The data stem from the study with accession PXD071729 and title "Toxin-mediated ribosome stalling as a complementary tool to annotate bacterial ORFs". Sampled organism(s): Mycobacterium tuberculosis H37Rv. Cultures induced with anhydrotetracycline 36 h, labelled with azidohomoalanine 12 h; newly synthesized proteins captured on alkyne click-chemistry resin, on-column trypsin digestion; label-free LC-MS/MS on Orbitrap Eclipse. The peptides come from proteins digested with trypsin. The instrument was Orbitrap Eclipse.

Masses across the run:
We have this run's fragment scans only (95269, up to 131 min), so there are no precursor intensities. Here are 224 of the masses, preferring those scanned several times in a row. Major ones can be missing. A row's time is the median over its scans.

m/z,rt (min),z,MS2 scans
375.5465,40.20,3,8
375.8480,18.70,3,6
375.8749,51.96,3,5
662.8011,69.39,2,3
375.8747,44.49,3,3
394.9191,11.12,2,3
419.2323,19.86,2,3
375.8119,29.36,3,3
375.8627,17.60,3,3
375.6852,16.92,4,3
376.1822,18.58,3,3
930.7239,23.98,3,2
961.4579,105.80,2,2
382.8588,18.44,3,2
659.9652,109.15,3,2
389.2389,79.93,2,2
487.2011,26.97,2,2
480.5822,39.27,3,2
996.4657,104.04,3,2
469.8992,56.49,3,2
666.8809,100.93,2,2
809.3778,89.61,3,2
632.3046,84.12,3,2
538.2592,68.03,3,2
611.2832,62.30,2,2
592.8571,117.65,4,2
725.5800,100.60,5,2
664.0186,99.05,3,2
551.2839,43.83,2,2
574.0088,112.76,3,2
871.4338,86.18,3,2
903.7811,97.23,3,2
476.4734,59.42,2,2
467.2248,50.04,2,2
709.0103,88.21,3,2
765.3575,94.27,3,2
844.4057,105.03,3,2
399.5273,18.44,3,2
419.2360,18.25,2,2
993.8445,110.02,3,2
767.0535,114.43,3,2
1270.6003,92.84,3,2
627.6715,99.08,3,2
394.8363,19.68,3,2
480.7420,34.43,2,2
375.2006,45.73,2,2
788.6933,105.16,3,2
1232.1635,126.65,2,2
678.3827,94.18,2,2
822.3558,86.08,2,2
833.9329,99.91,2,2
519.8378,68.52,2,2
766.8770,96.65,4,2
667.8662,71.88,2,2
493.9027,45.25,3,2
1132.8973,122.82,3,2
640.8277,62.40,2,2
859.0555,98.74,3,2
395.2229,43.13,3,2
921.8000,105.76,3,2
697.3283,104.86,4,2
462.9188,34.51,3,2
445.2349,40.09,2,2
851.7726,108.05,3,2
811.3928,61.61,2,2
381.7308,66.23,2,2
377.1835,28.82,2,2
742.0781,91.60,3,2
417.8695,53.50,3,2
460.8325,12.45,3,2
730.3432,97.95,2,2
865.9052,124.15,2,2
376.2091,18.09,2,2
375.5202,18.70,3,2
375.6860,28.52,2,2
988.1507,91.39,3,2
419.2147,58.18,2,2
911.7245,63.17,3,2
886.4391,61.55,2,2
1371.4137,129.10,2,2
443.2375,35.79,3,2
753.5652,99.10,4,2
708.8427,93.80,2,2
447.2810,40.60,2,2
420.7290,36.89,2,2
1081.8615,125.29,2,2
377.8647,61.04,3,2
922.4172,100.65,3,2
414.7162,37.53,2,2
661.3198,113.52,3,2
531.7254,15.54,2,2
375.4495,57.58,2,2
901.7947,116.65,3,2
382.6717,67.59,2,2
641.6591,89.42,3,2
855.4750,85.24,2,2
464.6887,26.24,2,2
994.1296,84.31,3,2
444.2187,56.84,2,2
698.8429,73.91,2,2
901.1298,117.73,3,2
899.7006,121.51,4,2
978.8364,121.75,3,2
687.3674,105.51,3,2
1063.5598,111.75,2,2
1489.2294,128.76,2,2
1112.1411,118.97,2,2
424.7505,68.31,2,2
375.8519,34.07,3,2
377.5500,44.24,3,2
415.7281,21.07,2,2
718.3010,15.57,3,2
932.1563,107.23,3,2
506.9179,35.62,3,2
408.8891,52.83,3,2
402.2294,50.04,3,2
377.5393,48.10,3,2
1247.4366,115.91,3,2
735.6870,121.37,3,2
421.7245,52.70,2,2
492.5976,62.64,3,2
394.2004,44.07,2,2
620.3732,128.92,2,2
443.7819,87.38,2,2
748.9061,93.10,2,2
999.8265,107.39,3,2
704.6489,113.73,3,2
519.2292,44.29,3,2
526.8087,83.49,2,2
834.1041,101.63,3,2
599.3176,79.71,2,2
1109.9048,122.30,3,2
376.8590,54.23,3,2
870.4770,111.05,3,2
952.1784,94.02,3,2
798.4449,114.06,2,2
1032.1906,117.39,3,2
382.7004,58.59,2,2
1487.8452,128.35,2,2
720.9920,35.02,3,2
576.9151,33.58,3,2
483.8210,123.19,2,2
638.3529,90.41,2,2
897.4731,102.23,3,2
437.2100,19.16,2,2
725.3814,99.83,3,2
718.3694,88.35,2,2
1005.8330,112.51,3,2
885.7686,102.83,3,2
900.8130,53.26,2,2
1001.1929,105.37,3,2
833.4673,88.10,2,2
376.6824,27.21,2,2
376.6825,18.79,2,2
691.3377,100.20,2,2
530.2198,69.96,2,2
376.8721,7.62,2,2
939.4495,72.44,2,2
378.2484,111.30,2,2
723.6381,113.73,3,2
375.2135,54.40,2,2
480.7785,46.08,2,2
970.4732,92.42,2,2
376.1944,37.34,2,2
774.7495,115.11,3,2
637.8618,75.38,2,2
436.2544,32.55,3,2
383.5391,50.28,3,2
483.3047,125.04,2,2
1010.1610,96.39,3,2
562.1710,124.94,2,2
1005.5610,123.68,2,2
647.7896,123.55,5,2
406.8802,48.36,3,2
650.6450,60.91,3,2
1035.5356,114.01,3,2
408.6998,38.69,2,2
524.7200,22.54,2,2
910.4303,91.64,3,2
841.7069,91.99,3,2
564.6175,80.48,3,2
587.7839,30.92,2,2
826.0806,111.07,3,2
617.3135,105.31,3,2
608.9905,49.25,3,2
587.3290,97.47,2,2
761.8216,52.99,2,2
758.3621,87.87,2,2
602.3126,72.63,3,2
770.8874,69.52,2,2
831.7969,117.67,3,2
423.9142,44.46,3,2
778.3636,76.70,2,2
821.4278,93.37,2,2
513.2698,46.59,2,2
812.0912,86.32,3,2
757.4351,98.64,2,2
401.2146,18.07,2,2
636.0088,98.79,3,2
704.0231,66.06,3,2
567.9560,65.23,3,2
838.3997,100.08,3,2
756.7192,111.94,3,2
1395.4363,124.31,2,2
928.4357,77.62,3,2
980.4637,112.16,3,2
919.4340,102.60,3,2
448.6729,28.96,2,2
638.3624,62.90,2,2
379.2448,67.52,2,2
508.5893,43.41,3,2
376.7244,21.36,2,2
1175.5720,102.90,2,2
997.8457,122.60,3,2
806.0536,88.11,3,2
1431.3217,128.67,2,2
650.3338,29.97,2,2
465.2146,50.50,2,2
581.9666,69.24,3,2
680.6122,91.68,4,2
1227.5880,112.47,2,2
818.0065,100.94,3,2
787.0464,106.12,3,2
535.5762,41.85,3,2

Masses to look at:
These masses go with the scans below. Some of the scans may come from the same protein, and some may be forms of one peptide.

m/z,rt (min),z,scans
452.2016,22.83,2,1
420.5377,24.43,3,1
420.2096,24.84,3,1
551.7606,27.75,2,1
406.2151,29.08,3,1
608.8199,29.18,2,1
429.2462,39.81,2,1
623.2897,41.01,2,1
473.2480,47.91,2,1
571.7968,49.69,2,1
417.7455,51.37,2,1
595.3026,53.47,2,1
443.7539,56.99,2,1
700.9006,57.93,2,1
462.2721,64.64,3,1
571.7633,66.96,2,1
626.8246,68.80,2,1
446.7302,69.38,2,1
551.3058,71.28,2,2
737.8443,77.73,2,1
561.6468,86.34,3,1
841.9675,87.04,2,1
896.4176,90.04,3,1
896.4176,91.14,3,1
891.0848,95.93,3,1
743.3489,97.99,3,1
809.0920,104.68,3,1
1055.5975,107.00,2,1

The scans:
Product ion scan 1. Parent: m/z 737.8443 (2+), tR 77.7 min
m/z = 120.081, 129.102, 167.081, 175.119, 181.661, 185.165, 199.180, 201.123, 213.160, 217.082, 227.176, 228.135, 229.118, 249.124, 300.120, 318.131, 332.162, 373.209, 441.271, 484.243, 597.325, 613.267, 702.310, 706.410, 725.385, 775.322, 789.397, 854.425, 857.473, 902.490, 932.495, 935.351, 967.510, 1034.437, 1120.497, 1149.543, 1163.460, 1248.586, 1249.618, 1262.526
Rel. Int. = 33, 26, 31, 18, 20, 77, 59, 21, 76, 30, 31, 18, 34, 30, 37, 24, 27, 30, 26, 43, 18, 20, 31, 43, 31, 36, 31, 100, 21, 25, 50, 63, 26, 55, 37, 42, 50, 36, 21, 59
Possible identities:
#1 IVVEVC[Carbamidomethyl]SQC[Carbamidomethyl]HPF (confidence 0.90)
Annotated peaks:
m/z 120.081: imm. F
m/z 185.165: a(2)+
m/z 213.160: b(2)+
m/z 441.271: b(4)+
m/z 775.322: y(6)+
m/z 935.351: y(7)+
m/z 1163.460: y(9)+
m/z 1262.526: y(10)+

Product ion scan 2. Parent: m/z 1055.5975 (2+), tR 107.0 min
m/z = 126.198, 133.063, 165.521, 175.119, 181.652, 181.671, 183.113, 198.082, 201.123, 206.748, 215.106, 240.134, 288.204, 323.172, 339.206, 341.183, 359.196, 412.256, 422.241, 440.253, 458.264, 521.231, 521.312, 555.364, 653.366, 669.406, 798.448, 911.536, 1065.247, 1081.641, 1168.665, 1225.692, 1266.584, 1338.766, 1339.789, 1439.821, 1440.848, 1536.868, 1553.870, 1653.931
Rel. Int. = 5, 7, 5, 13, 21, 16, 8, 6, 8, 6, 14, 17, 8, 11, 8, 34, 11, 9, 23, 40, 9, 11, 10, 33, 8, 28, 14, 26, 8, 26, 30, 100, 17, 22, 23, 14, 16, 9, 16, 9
Possible identities:
#1 GTVTVVNTLGSGILENPGLLR (confidence 0.99)
Annotated peaks:
m/z 175.119: y(1)+
m/z 183.113: int(TV-H2O)
m/z 201.123: int(TV)
m/z 240.134: b(3)-H2O+
m/z 288.204: y(2)+
m/z 341.183: b(4)-H2O+
m/z 359.196: b(4)+
m/z 440.253: b(5)-H2O+
m/z 458.264: b(5)+
m/z 555.364: y(5)+
m/z 653.366: b(7)-H2O+
m/z 669.406: y(6)+
m/z 798.448: y(7)+
m/z 911.536: y(8)+
m/z 1081.641: y(10)+
m/z 1168.665: y(11)+
m/z 1225.692: y(12)+
m/z 1338.766: y(13)+
m/z 1439.821: y(14)+
m/z 1536.868: y(15)-NH3+
m/z 1553.870: y(15)+

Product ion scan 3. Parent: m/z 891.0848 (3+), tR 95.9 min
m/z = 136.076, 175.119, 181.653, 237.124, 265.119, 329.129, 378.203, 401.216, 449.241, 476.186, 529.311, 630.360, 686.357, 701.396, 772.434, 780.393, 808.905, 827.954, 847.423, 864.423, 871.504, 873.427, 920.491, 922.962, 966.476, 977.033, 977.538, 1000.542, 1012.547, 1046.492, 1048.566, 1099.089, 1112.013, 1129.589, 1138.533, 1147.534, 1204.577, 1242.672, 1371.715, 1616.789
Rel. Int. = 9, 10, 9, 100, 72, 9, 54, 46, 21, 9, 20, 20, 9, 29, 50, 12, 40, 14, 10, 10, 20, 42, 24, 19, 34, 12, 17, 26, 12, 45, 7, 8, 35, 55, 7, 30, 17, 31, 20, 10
Possible identities:
#1 TYLAMC[Carbamidomethyl]SVEGGMEIEEVAATKPER (confidence 0.99)
Annotated peaks:
m/z 136.076: imm. Y
m/z 175.119: y(1)+
m/z 237.124: a(2)+
m/z 265.119: b(2)+
m/z 378.203: b(3)+
m/z 401.216: y(3)+
m/z 449.241: b(4)+
m/z 476.186: int(C[Carbamidomethyl]SVE)
m/z 529.311: y(4)+
m/z 630.360: y(5)+
m/z 686.357: y(12)++
m/z 701.396: y(6)+
m/z 772.434: y(7)+
m/z 780.393: y(14)++
m/z 808.905: y(15)++
m/z 864.423: y(16)-H2O++
m/z 871.504: y(8)+
m/z 873.427: y(16)++
m/z 922.962: y(17)++
m/z 966.476: y(18)++
m/z 1000.542: y(9)+
m/z 1046.492: y(19)++
m/z 1112.013: y(20)++
m/z 1129.589: y(10)+
m/z 1138.533: y(21)-H2O++
m/z 1147.534: y(21)++
m/z 1242.672: y(11)+
m/z 1371.715: y(12)+
m/z 1616.789: y(15)+

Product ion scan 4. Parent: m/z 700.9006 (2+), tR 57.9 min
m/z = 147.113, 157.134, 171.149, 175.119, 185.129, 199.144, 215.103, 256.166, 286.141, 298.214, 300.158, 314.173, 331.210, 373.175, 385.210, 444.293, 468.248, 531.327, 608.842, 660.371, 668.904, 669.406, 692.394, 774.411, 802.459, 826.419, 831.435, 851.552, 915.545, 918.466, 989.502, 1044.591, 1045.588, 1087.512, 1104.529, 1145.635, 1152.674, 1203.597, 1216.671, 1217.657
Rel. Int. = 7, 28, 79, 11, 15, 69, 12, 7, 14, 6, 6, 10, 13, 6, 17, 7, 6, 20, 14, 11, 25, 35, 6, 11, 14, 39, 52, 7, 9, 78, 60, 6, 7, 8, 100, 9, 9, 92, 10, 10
Possible identities:
#1 AIATEIGRPVM[Oxidation]VK (confidence 0.90)
Annotated peaks:
m/z 147.113: y(1)+
m/z 157.134: a(2)+
m/z 185.129: b(2)+
m/z 256.166: b(3)+
m/z 468.248: b(5)-H2O+
m/z 608.842: y(11)++
m/z 668.904: p-CH4SO++
m/z 669.406: p-CH4SO++ 13C
m/z 692.394: p-NH3++
m/z 802.459: y(7)+
m/z 851.552: y(8)-CH4SO+
m/z 915.545: y(8)+
m/z 1044.591: y(9)+
m/z 1045.588: y(9)+ 13C
m/z 1145.635: y(10)+
m/z 1152.674: y(11)-CH4SO+
m/z 1216.671: y(11)+
Likely interfering peptide: VVVDASGNESIGVR, 2+, precursor 701.37. Ions: y(1)+ 175.119, b(2)+ 199.144, b(3)+ 298.214, y(3)+ 331.210, y(4)+ 444.293, y(5)+ 531.327, y(6)+ 660.371, y(7)+ 774.411, y(8)+ 831.435, y(9)+ 918.466, y(10)+ 989.502, y(11)+ 1104.529, y(12)+ 1203.597

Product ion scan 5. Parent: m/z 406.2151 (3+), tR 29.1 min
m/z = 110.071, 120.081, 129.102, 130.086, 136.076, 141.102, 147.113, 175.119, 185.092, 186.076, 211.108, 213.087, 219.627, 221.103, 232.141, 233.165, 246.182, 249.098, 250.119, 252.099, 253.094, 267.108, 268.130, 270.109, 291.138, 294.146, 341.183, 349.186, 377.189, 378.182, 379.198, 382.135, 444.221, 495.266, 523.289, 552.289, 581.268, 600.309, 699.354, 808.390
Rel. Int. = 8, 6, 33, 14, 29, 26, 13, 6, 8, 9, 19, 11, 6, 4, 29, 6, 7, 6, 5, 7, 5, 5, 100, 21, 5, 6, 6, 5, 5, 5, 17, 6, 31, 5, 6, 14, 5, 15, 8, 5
Possible identities:
#1 AKEHDLNYVK (confidence 0.99)
Annotated peaks:
m/z 110.071: imm. H
m/z 129.102: y(1)-H2O+
m/z 130.086: y(1)-NH3+
m/z 136.076: imm. Y
m/z 147.113: y(1)+
m/z 246.182: y(2)+
m/z 291.138: b(5)++
m/z 523.289: y(4)+
m/z 581.268: b(5)+
m/z 808.390: b(7)+

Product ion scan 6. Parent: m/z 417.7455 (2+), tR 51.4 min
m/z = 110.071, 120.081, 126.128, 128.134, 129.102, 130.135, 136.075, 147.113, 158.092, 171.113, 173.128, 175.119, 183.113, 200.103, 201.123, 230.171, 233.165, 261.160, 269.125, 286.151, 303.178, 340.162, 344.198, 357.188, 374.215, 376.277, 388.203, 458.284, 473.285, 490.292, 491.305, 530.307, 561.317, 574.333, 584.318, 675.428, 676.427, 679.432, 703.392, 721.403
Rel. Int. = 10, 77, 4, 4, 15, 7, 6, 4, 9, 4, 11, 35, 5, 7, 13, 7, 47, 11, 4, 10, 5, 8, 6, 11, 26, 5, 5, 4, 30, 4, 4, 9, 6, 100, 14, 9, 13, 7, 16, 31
Possible identities:
#1 LFTVAQR (confidence 0.99)
Annotated peaks:
m/z 120.081: imm. F
m/z 158.092: y(1)-NH3+
m/z 171.113: int(VA)
m/z 173.128: int(TV-CO)
m/z 175.119: y(1)+
m/z 183.113: int(TV-H2O)
m/z 200.103: int(AQ)
m/z 201.123: int(TV)
m/z 233.165: a(2)+
m/z 261.160: b(2)+
m/z 286.151: y(2)-NH3+
m/z 303.178: y(2)+
m/z 344.198: b(3)-H2O+
m/z 357.188: y(3)-NH3+
m/z 374.215: y(3)+
m/z 473.285: y(4)+
m/z 574.333: y(5)+
m/z 703.392: y(6)-H2O+
m/z 721.403: y(6)+

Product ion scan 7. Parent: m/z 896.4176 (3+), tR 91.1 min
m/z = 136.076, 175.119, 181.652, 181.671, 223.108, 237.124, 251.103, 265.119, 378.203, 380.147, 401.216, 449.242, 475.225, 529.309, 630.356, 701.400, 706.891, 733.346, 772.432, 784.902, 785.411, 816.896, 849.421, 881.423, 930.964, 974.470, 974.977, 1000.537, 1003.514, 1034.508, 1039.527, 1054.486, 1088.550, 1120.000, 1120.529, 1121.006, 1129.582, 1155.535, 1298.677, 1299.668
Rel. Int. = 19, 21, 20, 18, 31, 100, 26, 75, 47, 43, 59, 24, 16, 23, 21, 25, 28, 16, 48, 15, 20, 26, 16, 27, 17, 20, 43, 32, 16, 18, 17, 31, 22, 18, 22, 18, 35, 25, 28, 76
Relative to scan 3, this peptide measures about 16.00 Da heavier. Recurring here: scan 3's y(1)+, y(3)+, y(4)+, y(5)+, y(6)+, y(7)+, y(9)+ and y(10)+. Shifted by that mass, divided by the ion's charge: scan 3's y(15)++ to 816.896, y(16)++ to 881.423, y(17)++ to 930.964, y(18)++ to 974.470, y(19)++ to 1054.486.
Possible identities:
#1 TYLAMC[Carbamidomethyl]SVEGGM[Oxidation]EIEEVAATKPER (confidence 0.99)
Annotated peaks:
m/z 136.076: imm. Y
m/z 175.119: y(1)+
m/z 237.124: a(2)+
m/z 265.119: b(2)+
m/z 378.203: b(3)+
m/z 401.216: y(3)+
m/z 449.242: b(4)+
m/z 529.309: y(4)+
m/z 630.356: y(5)+
m/z 701.400: y(6)+
m/z 772.432: y(7)+
m/z 784.902: y(15)-CH4SO++
m/z 785.411: y(15)-CH4SO++ 13C
m/z 816.896: y(15)++
m/z 849.421: y(16)-CH4SO++
m/z 881.423: y(16)++
m/z 930.964: y(17)++
m/z 974.470: y(18)++
m/z 974.977: y(18)++ 13C
m/z 1000.537: y(9)+
m/z 1054.486: y(19)++
m/z 1120.000: y(20)++
m/z 1129.582: y(10)+
m/z 1155.535: y(21)++

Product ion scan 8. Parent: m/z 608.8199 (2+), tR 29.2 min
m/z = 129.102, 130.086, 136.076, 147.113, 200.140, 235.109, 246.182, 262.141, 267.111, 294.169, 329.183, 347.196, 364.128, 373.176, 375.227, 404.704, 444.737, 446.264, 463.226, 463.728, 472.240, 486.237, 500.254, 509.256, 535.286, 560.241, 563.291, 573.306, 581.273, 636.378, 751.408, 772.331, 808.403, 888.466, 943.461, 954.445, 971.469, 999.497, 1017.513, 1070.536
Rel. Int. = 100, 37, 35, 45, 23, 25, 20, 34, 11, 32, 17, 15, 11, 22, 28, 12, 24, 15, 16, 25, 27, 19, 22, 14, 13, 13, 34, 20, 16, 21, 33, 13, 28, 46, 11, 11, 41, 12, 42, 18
The same neutral mass as scan 5, at another charge and at about the same time. Recurring here: scan 5's b(5)+, b(7)+, y(1)+ and y(2)+.
Possible identities:
#1 AKEHDLNYVK (confidence 0.99)
Annotated peaks:
m/z 129.102: y(1)-H2O+
m/z 130.086: y(1)-NH3+
m/z 136.076: imm. Y
m/z 147.113: y(1)+
m/z 200.140: b(2)+
m/z 246.182: y(2)+
m/z 267.111: int(EH)
m/z 329.183: b(3)+
m/z 404.704: b(7)++
m/z 444.737: y(7)++
m/z 486.237: b(8)++
m/z 500.254: y(8)-H2O++
m/z 509.256: y(8)++
m/z 573.306: y(9)++
m/z 581.273: b(5)+
m/z 636.378: y(5)+
m/z 751.408: y(6)+
m/z 808.403: b(7)+
m/z 888.466: y(7)+
m/z 954.445: b(8)-NH3+
m/z 971.469: b(8)+
m/z 999.497: y(8)-H2O+
m/z 1017.513: y(8)+
m/z 1070.536: b(9)+

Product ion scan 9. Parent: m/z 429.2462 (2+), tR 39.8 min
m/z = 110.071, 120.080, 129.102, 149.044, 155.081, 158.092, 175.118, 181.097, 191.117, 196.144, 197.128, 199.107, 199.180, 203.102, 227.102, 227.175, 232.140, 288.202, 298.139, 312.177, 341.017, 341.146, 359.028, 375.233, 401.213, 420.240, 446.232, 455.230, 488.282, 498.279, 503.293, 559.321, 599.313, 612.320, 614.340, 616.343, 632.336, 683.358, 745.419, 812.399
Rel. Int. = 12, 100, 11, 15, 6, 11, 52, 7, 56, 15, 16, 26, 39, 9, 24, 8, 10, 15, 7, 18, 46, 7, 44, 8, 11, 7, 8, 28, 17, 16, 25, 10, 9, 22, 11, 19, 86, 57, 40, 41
Possible identities:
#1 QLQAEIR (confidence 0.90)
Annotated peaks:
m/z 158.092: y(1)-NH3+
m/z 175.118: y(1)+
m/z 288.202: y(2)+
m/z 420.240: p-H2O++
m/z 488.282: y(4)+
m/z 599.313: y(5)-NH3+
m/z 616.343: y(5)+
Likely interfering peptide: AFGTPEANSVHR, 3+, precursor 429.21. Ions: y(2)+ 312.177, y(4)+ 498.279, y(5)+ 612.320, y(6)+ 683.358, y(7)+ 812.399

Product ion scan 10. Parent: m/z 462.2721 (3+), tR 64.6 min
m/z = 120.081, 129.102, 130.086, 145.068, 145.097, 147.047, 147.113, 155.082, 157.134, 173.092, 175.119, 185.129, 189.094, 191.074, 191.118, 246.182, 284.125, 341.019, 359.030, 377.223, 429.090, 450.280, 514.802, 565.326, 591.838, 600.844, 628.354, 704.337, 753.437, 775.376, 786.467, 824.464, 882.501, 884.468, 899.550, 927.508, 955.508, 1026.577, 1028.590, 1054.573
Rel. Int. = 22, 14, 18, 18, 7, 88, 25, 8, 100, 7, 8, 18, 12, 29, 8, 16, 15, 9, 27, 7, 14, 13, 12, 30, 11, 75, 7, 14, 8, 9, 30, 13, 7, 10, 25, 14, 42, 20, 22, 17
Compared with scan 4, this peptide measures about 15.99 Da lighter. The peaks in common include that scan's b(2)+ and y(1)+. Moved by the same mass, divided by the ion's charge: that scan's y(7)+ to 786.467, y(8)+ to 899.550, y(9)+ to 1028.590, y(11)++ to 600.844.
Possible identities:
#1 AIATEIGRPVMVK (confidence 0.99)
Annotated peaks:
m/z 129.102: y(1)-H2O+
m/z 130.086: y(1)-NH3+
m/z 145.097: int(AT-CO)
m/z 147.113: y(1)+
m/z 155.082: int(AT-H2O)
m/z 157.134: a(2)+
m/z 173.092: int(AT)
m/z 185.129: b(2)+
m/z 246.182: y(2)+
m/z 377.223: y(3)+
m/z 450.280: y(8)++
m/z 514.802: y(9)++
m/z 565.326: y(10)++
m/z 591.838: y(11)-H2O++
m/z 600.844: y(11)++
m/z 786.467: y(7)+
m/z 899.550: y(8)+
m/z 1028.590: y(9)+

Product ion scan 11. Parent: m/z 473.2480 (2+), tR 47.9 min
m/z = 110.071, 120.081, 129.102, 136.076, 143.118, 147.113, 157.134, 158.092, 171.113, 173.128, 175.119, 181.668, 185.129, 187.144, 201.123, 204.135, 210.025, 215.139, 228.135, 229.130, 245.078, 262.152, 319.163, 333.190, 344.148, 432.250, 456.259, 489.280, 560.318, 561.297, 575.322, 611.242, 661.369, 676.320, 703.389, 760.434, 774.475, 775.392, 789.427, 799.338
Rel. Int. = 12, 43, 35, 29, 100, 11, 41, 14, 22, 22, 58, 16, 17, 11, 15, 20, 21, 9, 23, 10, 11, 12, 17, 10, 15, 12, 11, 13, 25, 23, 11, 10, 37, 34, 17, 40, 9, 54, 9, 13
Possible identities:
#1 AVVDELDGK (confidence 0.99)
Annotated peaks:
m/z 129.102: y(1)-H2O+
m/z 143.118: a(2)+
m/z 147.113: y(1)+
m/z 171.113: b(2)+
m/z 204.135: y(2)+
m/z 319.163: y(3)+
m/z 344.148: int(VDE)
m/z 432.250: y(4)+
m/z 561.297: y(5)+
m/z 676.320: y(6)+
m/z 775.392: y(7)+

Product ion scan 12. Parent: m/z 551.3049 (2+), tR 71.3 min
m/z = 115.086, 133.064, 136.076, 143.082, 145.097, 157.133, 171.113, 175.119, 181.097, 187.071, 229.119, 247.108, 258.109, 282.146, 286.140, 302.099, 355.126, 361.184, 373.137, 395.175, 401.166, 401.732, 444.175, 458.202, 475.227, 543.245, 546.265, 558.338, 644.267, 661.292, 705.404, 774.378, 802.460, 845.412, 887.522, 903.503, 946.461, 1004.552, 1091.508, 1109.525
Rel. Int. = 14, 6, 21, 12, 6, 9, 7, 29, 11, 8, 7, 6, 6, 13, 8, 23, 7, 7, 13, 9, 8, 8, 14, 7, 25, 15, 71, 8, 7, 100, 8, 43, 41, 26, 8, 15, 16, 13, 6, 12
Possible identities:
#1 PTTPFAQALR (confidence 0.99)
Annotated peaks:
m/z 171.113: a(2)+
m/z 175.119: y(1)+
m/z 181.097: b(2)-H2O+
m/z 282.146: b(3)-H2O+
m/z 401.732: y(7)++
m/z 558.338: y(5)+
m/z 705.404: y(6)+
m/z 802.460: y(7)+
m/z 903.503: y(8)+
m/z 1004.552: y(9)+

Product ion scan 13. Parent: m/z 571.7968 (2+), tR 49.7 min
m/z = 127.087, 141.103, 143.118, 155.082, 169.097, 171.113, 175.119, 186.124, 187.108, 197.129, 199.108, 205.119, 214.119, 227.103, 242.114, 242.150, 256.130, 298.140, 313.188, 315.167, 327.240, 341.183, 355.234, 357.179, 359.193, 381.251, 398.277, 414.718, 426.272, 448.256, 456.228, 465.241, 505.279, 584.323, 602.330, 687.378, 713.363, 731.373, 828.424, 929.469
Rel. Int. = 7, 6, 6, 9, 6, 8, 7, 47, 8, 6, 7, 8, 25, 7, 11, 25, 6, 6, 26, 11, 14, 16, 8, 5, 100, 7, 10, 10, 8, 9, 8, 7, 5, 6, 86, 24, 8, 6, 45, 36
Possible identities:
#1 NVTPEPGPGFK (confidence 0.99)
Annotated peaks:
m/z 127.087: int(PG-CO)
m/z 155.082: int(PG)
m/z 171.113: int(TP-CO)
m/z 186.124: a(2)+
m/z 199.108: int(TP)
m/z 214.119: b(2)+
m/z 227.103: int(PE)
m/z 298.140: b(3)-NH3+
m/z 315.167: b(3)+
m/z 414.718: y(8)++
m/z 448.256: y(4)+
m/z 456.228: int(PGPGF)
m/z 465.241: y(9)++
m/z 505.279: y(5)+
m/z 602.330: y(6)+
m/z 713.363: y(7)-H2O+
m/z 731.373: y(7)+
m/z 828.424: y(8)+
m/z 929.469: y(9)+

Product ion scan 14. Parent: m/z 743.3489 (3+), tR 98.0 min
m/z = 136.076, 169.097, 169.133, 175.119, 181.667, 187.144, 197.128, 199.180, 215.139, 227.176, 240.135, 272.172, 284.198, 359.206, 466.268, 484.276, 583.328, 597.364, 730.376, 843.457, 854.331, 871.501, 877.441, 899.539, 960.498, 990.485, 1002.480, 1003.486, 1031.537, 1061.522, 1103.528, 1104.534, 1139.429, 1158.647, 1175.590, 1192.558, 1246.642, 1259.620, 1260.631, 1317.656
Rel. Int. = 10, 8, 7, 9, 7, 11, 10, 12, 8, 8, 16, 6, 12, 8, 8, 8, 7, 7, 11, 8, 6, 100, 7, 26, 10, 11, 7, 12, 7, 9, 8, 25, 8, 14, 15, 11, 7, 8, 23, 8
Possible identities:
#1 HQQDTDESEC[Carbamidomethyl]VPVLMAALGK (confidence 0.60)
Annotated peaks:
m/z 854.331: b(7)+
m/z 899.539: y(9)+
m/z 1158.647: y(11)+
Likely interfering peptide: LLGVTC[Carbamidomethyl]LEELSPR, 2+, precursor 743.90. Ions: y(1)+ 175.119, b(2)+ 227.176, y(2)+ 272.172, b(3)+ 284.198, y(3)+ 359.206, y(6)+ 730.376, y(7)+ 843.457, y(8)+ 1003.486, y(9)+ 1104.534, y(11)+ 1260.631

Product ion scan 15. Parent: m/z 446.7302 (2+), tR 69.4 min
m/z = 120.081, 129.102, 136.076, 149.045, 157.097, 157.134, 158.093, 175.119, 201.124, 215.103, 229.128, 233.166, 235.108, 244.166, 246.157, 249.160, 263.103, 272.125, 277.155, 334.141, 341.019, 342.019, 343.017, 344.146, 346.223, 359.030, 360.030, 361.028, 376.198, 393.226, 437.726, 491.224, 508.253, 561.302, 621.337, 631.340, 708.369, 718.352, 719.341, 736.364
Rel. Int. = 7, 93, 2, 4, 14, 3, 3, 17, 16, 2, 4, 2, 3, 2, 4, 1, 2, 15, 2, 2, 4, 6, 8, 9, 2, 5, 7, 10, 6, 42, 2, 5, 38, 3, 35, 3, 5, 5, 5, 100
Possible identities:
#1 GVDLDFAR (confidence 0.99)
Annotated peaks:
m/z 120.081: imm. F
m/z 129.102: a(2)+
m/z 157.097: b(2)+
m/z 158.093: y(1)-NH3+
m/z 175.119: y(1)+
m/z 215.103: int(VD)
m/z 229.128: y(2)-NH3+
m/z 235.108: int(DF-CO)
m/z 246.157: y(2)+
m/z 263.103: int(DF)
m/z 272.125: b(3)+
m/z 334.141: int(DFA)
m/z 344.146: int(DLD)
m/z 376.198: y(3)-NH3+
m/z 393.226: y(3)+
m/z 437.726: p-H2O++
m/z 491.224: y(4)-NH3+
m/z 508.253: y(4)+
m/z 621.337: y(5)+
m/z 719.341: y(6)-NH3+
m/z 736.364: y(6)+

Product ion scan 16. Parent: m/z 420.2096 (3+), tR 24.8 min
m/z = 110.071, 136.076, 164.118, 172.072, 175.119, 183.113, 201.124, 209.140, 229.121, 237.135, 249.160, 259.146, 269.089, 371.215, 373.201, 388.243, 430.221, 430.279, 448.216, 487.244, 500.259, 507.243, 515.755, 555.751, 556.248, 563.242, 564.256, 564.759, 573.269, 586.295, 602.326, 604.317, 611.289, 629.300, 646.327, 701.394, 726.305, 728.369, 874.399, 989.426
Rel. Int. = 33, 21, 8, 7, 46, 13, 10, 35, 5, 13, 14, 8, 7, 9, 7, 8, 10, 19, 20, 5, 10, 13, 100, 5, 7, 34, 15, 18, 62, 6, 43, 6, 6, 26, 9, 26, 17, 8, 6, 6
Possible identities:
#1 LDGNNVEEGRR (confidence 0.99)
Annotated peaks:
m/z 172.072: int(GN)
m/z 175.119: y(1)+
m/z 201.124: a(2)+
m/z 229.121: b(2)+
m/z 259.146: y(4)++
m/z 371.215: y(3)-NH3+
m/z 373.201: y(6)++
m/z 388.243: y(3)+
m/z 430.221: y(7)++
m/z 487.244: y(8)++
m/z 500.259: y(4)-NH3+
m/z 507.243: y(9)-NH3++
m/z 515.755: y(9)++
m/z 564.759: y(10)-NH3++
m/z 573.269: y(10)++
m/z 629.300: y(5)-NH3+
m/z 646.327: y(5)+
m/z 728.369: y(6)-NH3+

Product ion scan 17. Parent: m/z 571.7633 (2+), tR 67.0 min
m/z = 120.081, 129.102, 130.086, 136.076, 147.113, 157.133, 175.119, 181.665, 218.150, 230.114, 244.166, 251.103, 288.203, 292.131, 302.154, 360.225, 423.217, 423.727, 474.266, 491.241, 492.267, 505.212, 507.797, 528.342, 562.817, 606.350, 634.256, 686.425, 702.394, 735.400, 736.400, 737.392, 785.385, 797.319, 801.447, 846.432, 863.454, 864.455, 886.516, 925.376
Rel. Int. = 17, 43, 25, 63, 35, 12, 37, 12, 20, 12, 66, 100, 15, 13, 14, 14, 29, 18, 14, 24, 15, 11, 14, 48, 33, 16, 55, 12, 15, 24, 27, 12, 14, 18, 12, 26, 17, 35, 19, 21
Possible identities:
#1 M[Oxidation]D[Dehydrated]LFEYQAK (confidence 0.85)
Annotated peaks:
m/z 120.081: imm. F
m/z 129.102: y(1)-H2O+
m/z 130.086: y(1)-NH3+
m/z 136.076: imm. Y
m/z 147.113: y(1)+
m/z 218.150: y(2)+
m/z 505.212: b(4)+
m/z 634.256: b(5)+
m/z 785.385: y(6)+
m/z 797.319: b(6)+
m/z 925.376: b(7)+

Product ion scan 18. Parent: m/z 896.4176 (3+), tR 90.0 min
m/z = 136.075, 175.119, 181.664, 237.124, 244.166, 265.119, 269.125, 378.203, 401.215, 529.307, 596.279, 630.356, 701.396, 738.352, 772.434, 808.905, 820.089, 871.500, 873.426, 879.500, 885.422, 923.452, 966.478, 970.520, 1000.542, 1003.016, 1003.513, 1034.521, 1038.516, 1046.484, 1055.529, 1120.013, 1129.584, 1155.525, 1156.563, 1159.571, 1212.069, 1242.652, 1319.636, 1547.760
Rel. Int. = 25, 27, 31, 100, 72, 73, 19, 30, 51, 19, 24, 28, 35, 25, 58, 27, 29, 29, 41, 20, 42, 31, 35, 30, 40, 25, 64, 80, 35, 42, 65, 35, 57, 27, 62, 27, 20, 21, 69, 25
Same precursor as scan 7. A modification may sit on another residue here, which would move the fragments between the two sites. Recurring here: that scan's y(4)+, y(5)+, y(6)+, y(7)+, y(9)+, y(10)+, y(20)++ and y(21)++.
Possible identities:
#1 TYLAM[Oxidation]C[Carbamidomethyl]SVEGGMEIEEVAATKPER (confidence 0.99)
Annotated peaks:
m/z 136.075: imm. Y
m/z 175.119: y(1)+
m/z 237.124: a(2)+
m/z 265.119: b(2)+
m/z 378.203: b(3)+
m/z 401.215: y(3)+
m/z 529.307: y(4)+
m/z 596.279: b(5)+
m/z 630.356: y(5)+
m/z 701.396: y(6)+
m/z 772.434: y(7)+
m/z 808.905: y(15)++
m/z 871.500: y(8)+
m/z 873.426: y(16)++
m/z 966.478: y(18)++
m/z 1000.542: y(9)+
m/z 1046.484: y(19)++
m/z 1120.013: y(20)++
m/z 1129.584: y(10)+
m/z 1155.525: y(21)++
m/z 1212.069: y(22)++

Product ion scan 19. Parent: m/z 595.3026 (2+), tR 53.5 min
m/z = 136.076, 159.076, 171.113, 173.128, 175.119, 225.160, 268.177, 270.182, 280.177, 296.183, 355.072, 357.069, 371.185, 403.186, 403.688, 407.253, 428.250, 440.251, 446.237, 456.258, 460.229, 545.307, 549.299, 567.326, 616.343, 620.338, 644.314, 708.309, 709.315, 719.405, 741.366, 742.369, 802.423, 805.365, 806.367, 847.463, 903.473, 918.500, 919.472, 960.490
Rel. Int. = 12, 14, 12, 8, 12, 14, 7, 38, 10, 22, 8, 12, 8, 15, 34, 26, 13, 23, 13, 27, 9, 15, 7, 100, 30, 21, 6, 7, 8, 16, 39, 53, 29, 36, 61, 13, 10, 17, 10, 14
Possible identities:
#1 TGAGTWAVSSPR (confidence 0.99)
Annotated peaks:
m/z 159.076: b(2)+
m/z 175.119: y(1)+
m/z 446.237: y(4)+
m/z 545.307: y(5)+
m/z 616.343: y(6)+
m/z 802.423: y(7)+
m/z 903.473: y(8)+
m/z 960.490: y(9)+

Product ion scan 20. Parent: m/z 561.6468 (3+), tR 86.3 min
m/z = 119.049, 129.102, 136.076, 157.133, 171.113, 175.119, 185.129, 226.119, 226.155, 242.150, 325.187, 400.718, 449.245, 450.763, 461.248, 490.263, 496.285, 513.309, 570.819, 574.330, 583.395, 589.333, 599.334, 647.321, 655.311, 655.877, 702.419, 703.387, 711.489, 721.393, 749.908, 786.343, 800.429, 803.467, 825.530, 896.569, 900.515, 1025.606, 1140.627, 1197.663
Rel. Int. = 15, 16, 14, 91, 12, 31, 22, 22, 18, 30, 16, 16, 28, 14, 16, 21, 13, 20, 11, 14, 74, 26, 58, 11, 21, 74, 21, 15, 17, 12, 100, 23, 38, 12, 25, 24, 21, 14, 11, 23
Possible identities:
#1 ALGMLGDEANKPLVVR (confidence 0.99)
Annotated peaks:
m/z 157.133: a(2)+
m/z 171.113: int(LG)
m/z 175.119: y(1)+
m/z 185.129: b(2)+
m/z 226.155: int(KP)
m/z 242.150: b(3)+
m/z 513.309: y(9)++
m/z 570.819: y(10)++
m/z 583.395: y(5)+
m/z 599.334: y(11)++
m/z 655.877: y(12)++
m/z 711.489: y(6)+
m/z 721.393: y(13)++
m/z 749.908: y(14)++
m/z 825.530: y(7)+
m/z 896.569: y(8)+
m/z 1025.606: y(9)+
m/z 1140.627: y(10)+
m/z 1197.663: y(11)+
Likely interfering peptide: MLWHAM[Oxidation]PPELNTAR, 3+, precursor 561.61. Ions: y(4)+ 461.248, y(5)+ 574.330, b(6)+ 786.343, y(7)+ 800.429

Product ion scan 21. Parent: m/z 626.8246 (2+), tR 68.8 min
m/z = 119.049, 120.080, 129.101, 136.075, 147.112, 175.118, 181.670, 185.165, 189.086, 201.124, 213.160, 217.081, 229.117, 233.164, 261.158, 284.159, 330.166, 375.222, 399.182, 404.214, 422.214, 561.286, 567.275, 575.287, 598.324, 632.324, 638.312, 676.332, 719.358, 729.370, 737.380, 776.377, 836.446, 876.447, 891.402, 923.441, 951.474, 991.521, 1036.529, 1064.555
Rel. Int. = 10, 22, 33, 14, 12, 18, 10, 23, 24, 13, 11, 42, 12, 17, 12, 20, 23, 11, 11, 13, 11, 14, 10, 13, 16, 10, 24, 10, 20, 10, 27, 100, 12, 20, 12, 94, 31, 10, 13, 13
Possible identities:
#1 STLDVVAYAGEK (confidence 0.99)
Annotated peaks:
m/z 129.101: y(1)-H2O+
m/z 136.075: imm. Y
m/z 147.112: y(1)+
m/z 189.086: b(2)+
m/z 284.159: b(3)-H2O+
m/z 330.166: int(TLD)
m/z 399.182: b(4)-H2O+
m/z 404.214: y(4)+
m/z 567.275: y(5)+
m/z 638.312: y(6)+
m/z 737.380: y(7)+
m/z 836.446: y(8)+
m/z 951.474: y(9)+
m/z 1064.555: y(10)+

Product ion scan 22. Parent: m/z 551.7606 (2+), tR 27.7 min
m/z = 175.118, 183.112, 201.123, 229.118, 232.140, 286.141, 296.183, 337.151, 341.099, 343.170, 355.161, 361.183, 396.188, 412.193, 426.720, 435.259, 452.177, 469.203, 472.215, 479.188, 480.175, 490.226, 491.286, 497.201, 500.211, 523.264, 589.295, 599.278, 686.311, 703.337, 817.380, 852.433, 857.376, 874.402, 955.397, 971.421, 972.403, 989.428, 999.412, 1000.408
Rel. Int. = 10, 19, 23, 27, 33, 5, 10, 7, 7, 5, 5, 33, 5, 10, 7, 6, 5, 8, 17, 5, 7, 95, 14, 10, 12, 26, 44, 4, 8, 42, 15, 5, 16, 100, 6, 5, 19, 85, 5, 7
Relative to scan 16, this peptide measures about 156.10 Da lighter. Recurring here: scan 16's b(2)+ and y(1)+. Shifted by that mass: that scan's y(3)+ to 232.140 (y(2)+ here), y(5)+ to 490.226 (y(4)+ here).
Possible identities:
#1 LDGNNVEEGR (confidence 0.99)
Annotated peaks:
m/z 175.118: y(1)+
m/z 201.123: a(2)+
m/z 229.118: b(2)+
m/z 232.140: y(2)+
m/z 286.141: b(3)+
m/z 343.170: y(3)-H2O+
m/z 361.183: y(3)+
m/z 472.215: y(4)-H2O+
m/z 490.226: y(4)+
m/z 497.201: b(5)-NH3+
m/z 589.295: y(5)+
m/z 686.311: y(6)-NH3+
m/z 703.337: y(6)+
m/z 817.380: y(7)+
m/z 857.376: y(8)-NH3+
m/z 874.402: y(8)+
m/z 971.421: y(9)-H2O+
m/z 972.403: y(9)-NH3+
m/z 989.428: y(9)+

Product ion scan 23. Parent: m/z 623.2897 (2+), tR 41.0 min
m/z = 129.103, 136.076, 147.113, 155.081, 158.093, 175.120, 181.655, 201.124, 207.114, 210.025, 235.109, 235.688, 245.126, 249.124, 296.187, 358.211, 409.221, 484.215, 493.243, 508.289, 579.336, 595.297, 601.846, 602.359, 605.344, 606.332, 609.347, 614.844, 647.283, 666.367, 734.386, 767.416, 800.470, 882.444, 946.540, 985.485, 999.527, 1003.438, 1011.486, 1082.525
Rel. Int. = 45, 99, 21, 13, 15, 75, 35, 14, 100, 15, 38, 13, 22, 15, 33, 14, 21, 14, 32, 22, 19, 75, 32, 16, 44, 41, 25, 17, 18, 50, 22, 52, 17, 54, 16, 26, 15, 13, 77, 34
Possible identities:
#1 YAEDTGTVAYR (confidence 0.99)
Annotated peaks:
m/z 136.076: imm. Y
m/z 158.093: y(1)-NH3+
m/z 175.120: y(1)+
m/z 201.124: int(TV)
m/z 207.114: a(2)+
m/z 235.109: b(2)+
m/z 409.221: y(3)+
m/z 508.289: y(4)+
m/z 609.347: y(5)+
m/z 666.367: y(6)+
m/z 767.416: y(7)+
m/z 882.444: y(8)+
m/z 1011.486: y(9)+
m/z 1082.525: y(10)+

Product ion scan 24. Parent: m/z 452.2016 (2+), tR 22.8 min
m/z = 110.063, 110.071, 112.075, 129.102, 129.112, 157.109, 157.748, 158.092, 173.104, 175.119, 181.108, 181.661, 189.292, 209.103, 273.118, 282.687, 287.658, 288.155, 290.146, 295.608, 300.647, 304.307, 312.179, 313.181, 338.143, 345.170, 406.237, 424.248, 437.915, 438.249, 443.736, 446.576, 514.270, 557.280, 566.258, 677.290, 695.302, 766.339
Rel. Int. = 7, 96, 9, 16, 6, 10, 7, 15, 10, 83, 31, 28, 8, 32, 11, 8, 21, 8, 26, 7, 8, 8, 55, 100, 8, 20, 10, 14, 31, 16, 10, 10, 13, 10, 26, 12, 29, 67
Possible identities:
#1 HAEFEDR (confidence 0.98)
Annotated peaks:
m/z 110.071: imm. H
m/z 129.112: imm. R
m/z 157.109: y(1)-H2O+
m/z 158.092: y(1)-NH3+
m/z 175.119: y(1)+
m/z 181.108: a(2)+
m/z 209.103: b(2)+
m/z 273.118: y(2)-NH3+
m/z 290.146: y(2)+
m/z 338.143: b(3)+
m/z 566.258: y(4)+
m/z 677.290: y(5)-H2O+
m/z 695.302: y(5)+
m/z 766.339: y(6)+

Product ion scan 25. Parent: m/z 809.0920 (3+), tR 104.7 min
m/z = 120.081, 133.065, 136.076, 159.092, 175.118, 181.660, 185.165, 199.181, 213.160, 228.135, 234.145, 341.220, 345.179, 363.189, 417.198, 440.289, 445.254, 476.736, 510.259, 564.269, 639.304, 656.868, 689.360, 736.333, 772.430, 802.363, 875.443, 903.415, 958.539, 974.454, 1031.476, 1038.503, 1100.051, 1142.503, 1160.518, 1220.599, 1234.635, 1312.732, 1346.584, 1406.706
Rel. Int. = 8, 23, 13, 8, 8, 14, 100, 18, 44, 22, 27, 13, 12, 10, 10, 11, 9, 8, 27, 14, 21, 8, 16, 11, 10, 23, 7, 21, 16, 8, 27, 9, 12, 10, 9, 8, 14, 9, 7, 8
Possible identities:
#1 LLDESPLLHTAPVYWGGIASER at M+1 (confidence 0.90)
Annotated peaks:
m/z 136.076: imm. Y
m/z 159.092: imm. W
m/z 175.118: y(1)+
m/z 199.181: a(2)+
m/z 345.179: y(7)++
m/z 689.360: y(7)+
m/z 875.443: y(8)+
m/z 1038.503: y(9)+
m/z 1234.635: y(11)+
m/z 1406.706: y(13)+

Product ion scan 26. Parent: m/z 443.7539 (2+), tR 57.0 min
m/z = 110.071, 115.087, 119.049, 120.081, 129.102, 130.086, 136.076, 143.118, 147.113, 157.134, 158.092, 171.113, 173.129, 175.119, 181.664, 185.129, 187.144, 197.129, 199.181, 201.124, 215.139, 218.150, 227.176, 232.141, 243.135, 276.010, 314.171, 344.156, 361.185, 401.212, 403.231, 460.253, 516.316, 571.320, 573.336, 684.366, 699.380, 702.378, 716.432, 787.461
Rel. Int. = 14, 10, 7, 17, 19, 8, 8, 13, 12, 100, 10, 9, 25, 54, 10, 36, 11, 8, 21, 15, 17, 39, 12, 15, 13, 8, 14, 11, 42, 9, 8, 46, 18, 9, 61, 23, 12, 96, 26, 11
Possible identities:
#1 ALELVGER (confidence 0.99)
Annotated peaks:
m/z 157.134: a(2)+
m/z 158.092: y(1)-NH3+
m/z 175.119: y(1)+
m/z 185.129: b(2)+
m/z 215.139: int(LE-CO)
m/z 243.135: int(LE)
m/z 314.171: b(3)+
m/z 344.156: y(3)-NH3+
m/z 361.185: y(3)+
m/z 460.253: y(4)+
m/z 573.336: y(5)+
m/z 684.366: y(6)-H2O+
m/z 702.378: y(6)+

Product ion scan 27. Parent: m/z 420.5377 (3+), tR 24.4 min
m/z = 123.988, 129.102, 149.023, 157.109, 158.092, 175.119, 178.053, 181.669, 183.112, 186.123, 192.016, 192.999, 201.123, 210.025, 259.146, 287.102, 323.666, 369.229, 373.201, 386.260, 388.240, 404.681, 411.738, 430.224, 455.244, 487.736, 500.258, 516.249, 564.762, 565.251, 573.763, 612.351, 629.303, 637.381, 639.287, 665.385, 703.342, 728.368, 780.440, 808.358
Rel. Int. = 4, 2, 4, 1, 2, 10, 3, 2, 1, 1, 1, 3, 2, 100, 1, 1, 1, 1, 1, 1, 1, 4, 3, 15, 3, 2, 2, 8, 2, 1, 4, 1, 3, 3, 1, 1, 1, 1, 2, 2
Relative to scan 16, the neutral mass is about 0.98 Da heavier. Shared peaks include that scan's y(1)+, y(3)+, y(4)++, y(6)++ and y(7)++. Shifted by that mass, divided by the ion's charge: that scan's y(8)++ to 487.736, y(9)++ to 516.249, y(10)++ to 573.763.
Possible identities:
#1 LDGN[Deamidated]NVEEGRR (confidence 0.98)
Annotated peaks:
m/z 157.109: y(1)-H2O+
m/z 158.092: y(1)-NH3+
m/z 175.119: y(1)+
m/z 201.123: a(2)+
m/z 259.146: y(4)++
m/z 323.666: y(5)++
m/z 373.201: y(6)++
m/z 388.240: y(3)+
m/z 430.224: y(7)++
m/z 487.736: y(8)++
m/z 500.258: y(4)-NH3+
m/z 516.249: y(9)++
m/z 564.762: y(10)-H2O++
m/z 565.251: y(10)-NH3++
m/z 573.763: y(10)++
m/z 629.303: y(5)-NH3+
m/z 728.368: y(6)-NH3+

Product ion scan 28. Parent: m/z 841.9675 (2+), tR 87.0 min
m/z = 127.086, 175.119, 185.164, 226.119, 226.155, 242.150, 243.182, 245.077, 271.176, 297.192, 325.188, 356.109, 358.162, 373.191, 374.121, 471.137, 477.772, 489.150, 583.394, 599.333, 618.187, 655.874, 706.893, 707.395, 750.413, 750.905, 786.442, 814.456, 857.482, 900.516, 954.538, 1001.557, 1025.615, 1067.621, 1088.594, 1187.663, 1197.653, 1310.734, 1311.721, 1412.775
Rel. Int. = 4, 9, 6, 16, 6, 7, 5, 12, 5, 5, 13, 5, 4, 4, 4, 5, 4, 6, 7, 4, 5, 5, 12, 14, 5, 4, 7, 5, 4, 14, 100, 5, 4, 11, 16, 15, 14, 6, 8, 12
Same neutral mass as scan 20, in a different charge state. Shared peaks include scan 20's b(3)+, y(1)+, y(5)+, y(9)+, y(11)+, y(11)++ and y(12)++.
Possible identities:
#1 ALGMLGDEANKPLVVR (confidence 0.90)
Annotated peaks:
m/z 175.119: y(1)+
m/z 242.150: b(3)+
m/z 373.191: b(4)+
m/z 583.394: y(5)+
m/z 599.333: y(11)++
m/z 655.874: y(12)++
m/z 1025.615: y(9)+
m/z 1197.653: y(11)+
m/z 1310.734: y(12)+
Likely interfering peptide: EDEDELPAGVNELVR, 2+, precursor 842.91. Ions: b(2)+ 245.077, b(3)+ 374.121, b(4)+ 489.150, b(5)+ 618.187, y(7)+ 786.442, y(8)+ 857.482, y(9)+ 954.538, y(10)+ 1067.621

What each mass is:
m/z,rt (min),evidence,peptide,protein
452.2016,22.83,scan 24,HAEFEDR,sucC
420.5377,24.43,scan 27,LDGN[Deamidated]NVEEGRR,sucC
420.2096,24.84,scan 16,LDGNNVEEGRR,sucC
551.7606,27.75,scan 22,LDGNNVEEGR,sucC
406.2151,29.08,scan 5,AKEHDLNYVK,sucC
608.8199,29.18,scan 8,AKEHDLNYVK,sucC
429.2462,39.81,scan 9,QLQAEIR,fadE29
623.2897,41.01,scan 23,YAEDTGTVAYR,Possible penicillin-binding lipoprotein (O33346)
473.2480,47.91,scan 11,AVVDELDGK,Possible penicillin-binding lipoprotein (O33346)
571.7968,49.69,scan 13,NVTPEPGPGFK,Rv3095 (or a close relative)
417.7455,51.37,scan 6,LFTVAQR,Rv2567 (or a close relative)
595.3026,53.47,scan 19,TGAGTWAVSSPR,Rv2567 (or a close relative)
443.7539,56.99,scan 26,ALELVGER,Rv3095 (or a close relative)
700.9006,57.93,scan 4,AIATEIGRPVM[Oxidation]VK,sucC
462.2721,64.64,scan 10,AIATEIGRPVMVK,sucC
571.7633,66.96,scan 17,M[Oxidation]D[Dehydrated]LFEYQAK,sucC
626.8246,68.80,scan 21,STLDVVAYAGEK,sucC
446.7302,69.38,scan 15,GVDLDFAR,sucC
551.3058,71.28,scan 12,PTTPFAQALR,Rv2567 (or a close relative)
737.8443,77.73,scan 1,IVVEVC[Carbamidomethyl]SQC[Carbamidomethyl]HPF,rpmE
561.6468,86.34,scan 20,ALGMLGDEANKPLVVR,sucC
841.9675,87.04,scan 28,ALGMLGDEANKPLVVR,sucC
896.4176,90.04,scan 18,TYLAM[Oxidation]C[Carbamidomethyl]SVEGGMEIEEVAATKPER,sucC
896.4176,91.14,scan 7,TYLAMC[Carbamidomethyl]SVEGGM[Oxidation]EIEEVAATKPER,sucC
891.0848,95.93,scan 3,TYLAMC[Carbamidomethyl]SVEGGMEIEEVAATKPER,sucC
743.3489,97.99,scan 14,HQQDTDESEC[Carbamidomethyl]VPVLMAALGK (uncertain),"Rv2567 (or a close relative), if the peptide is right"
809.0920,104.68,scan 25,LLDESPLLHTAPVYWGGIASER at M+1,Rv2567 (or a close relative)
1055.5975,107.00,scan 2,GTVTVVNTLGSGILENPGLLR,Rv2567 (or a close relative)

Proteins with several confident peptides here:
- Scans 2, 6, 12, 19 and 25: 5 peptides of Uncharacterized protein Rv2567 (Rv2567, P9WL97). These scans cover residues 235-244, 345-365, 374-395, 468-474 and 529-540 of its 884 residues. Each could also come from a close relative. Scan 14 may belong here too.
- Scans 3, 4, 5, 7, 8, 10, 15, 16, 17, 18, 20, 21, 22, 24, 27 and 28: 10 peptides of Succinate--CoA ligase [ADP-forming] subunit beta (sucC, P9WGC5). These scans cover residues 1-9, 33-45, 112-135, 146-153, 221-227, 237-246, 263-274 and 332-358 of its 387 residues.
- Scans 11 and 23: 2 peptides of Possible penicillin-binding lipoprotein (Rv2864c, O33346). These scans cover residues 86-96 and 265-273 of its 603 residues.
- Scans 13 and 26: 2 peptides of Uncharacterized HTH-type transcriptional regulator Rv3095 (Rv3095, P9WMG3). These scans cover residues 18-25 and 142-152 of its 158 residues. Each could also come from a close relative.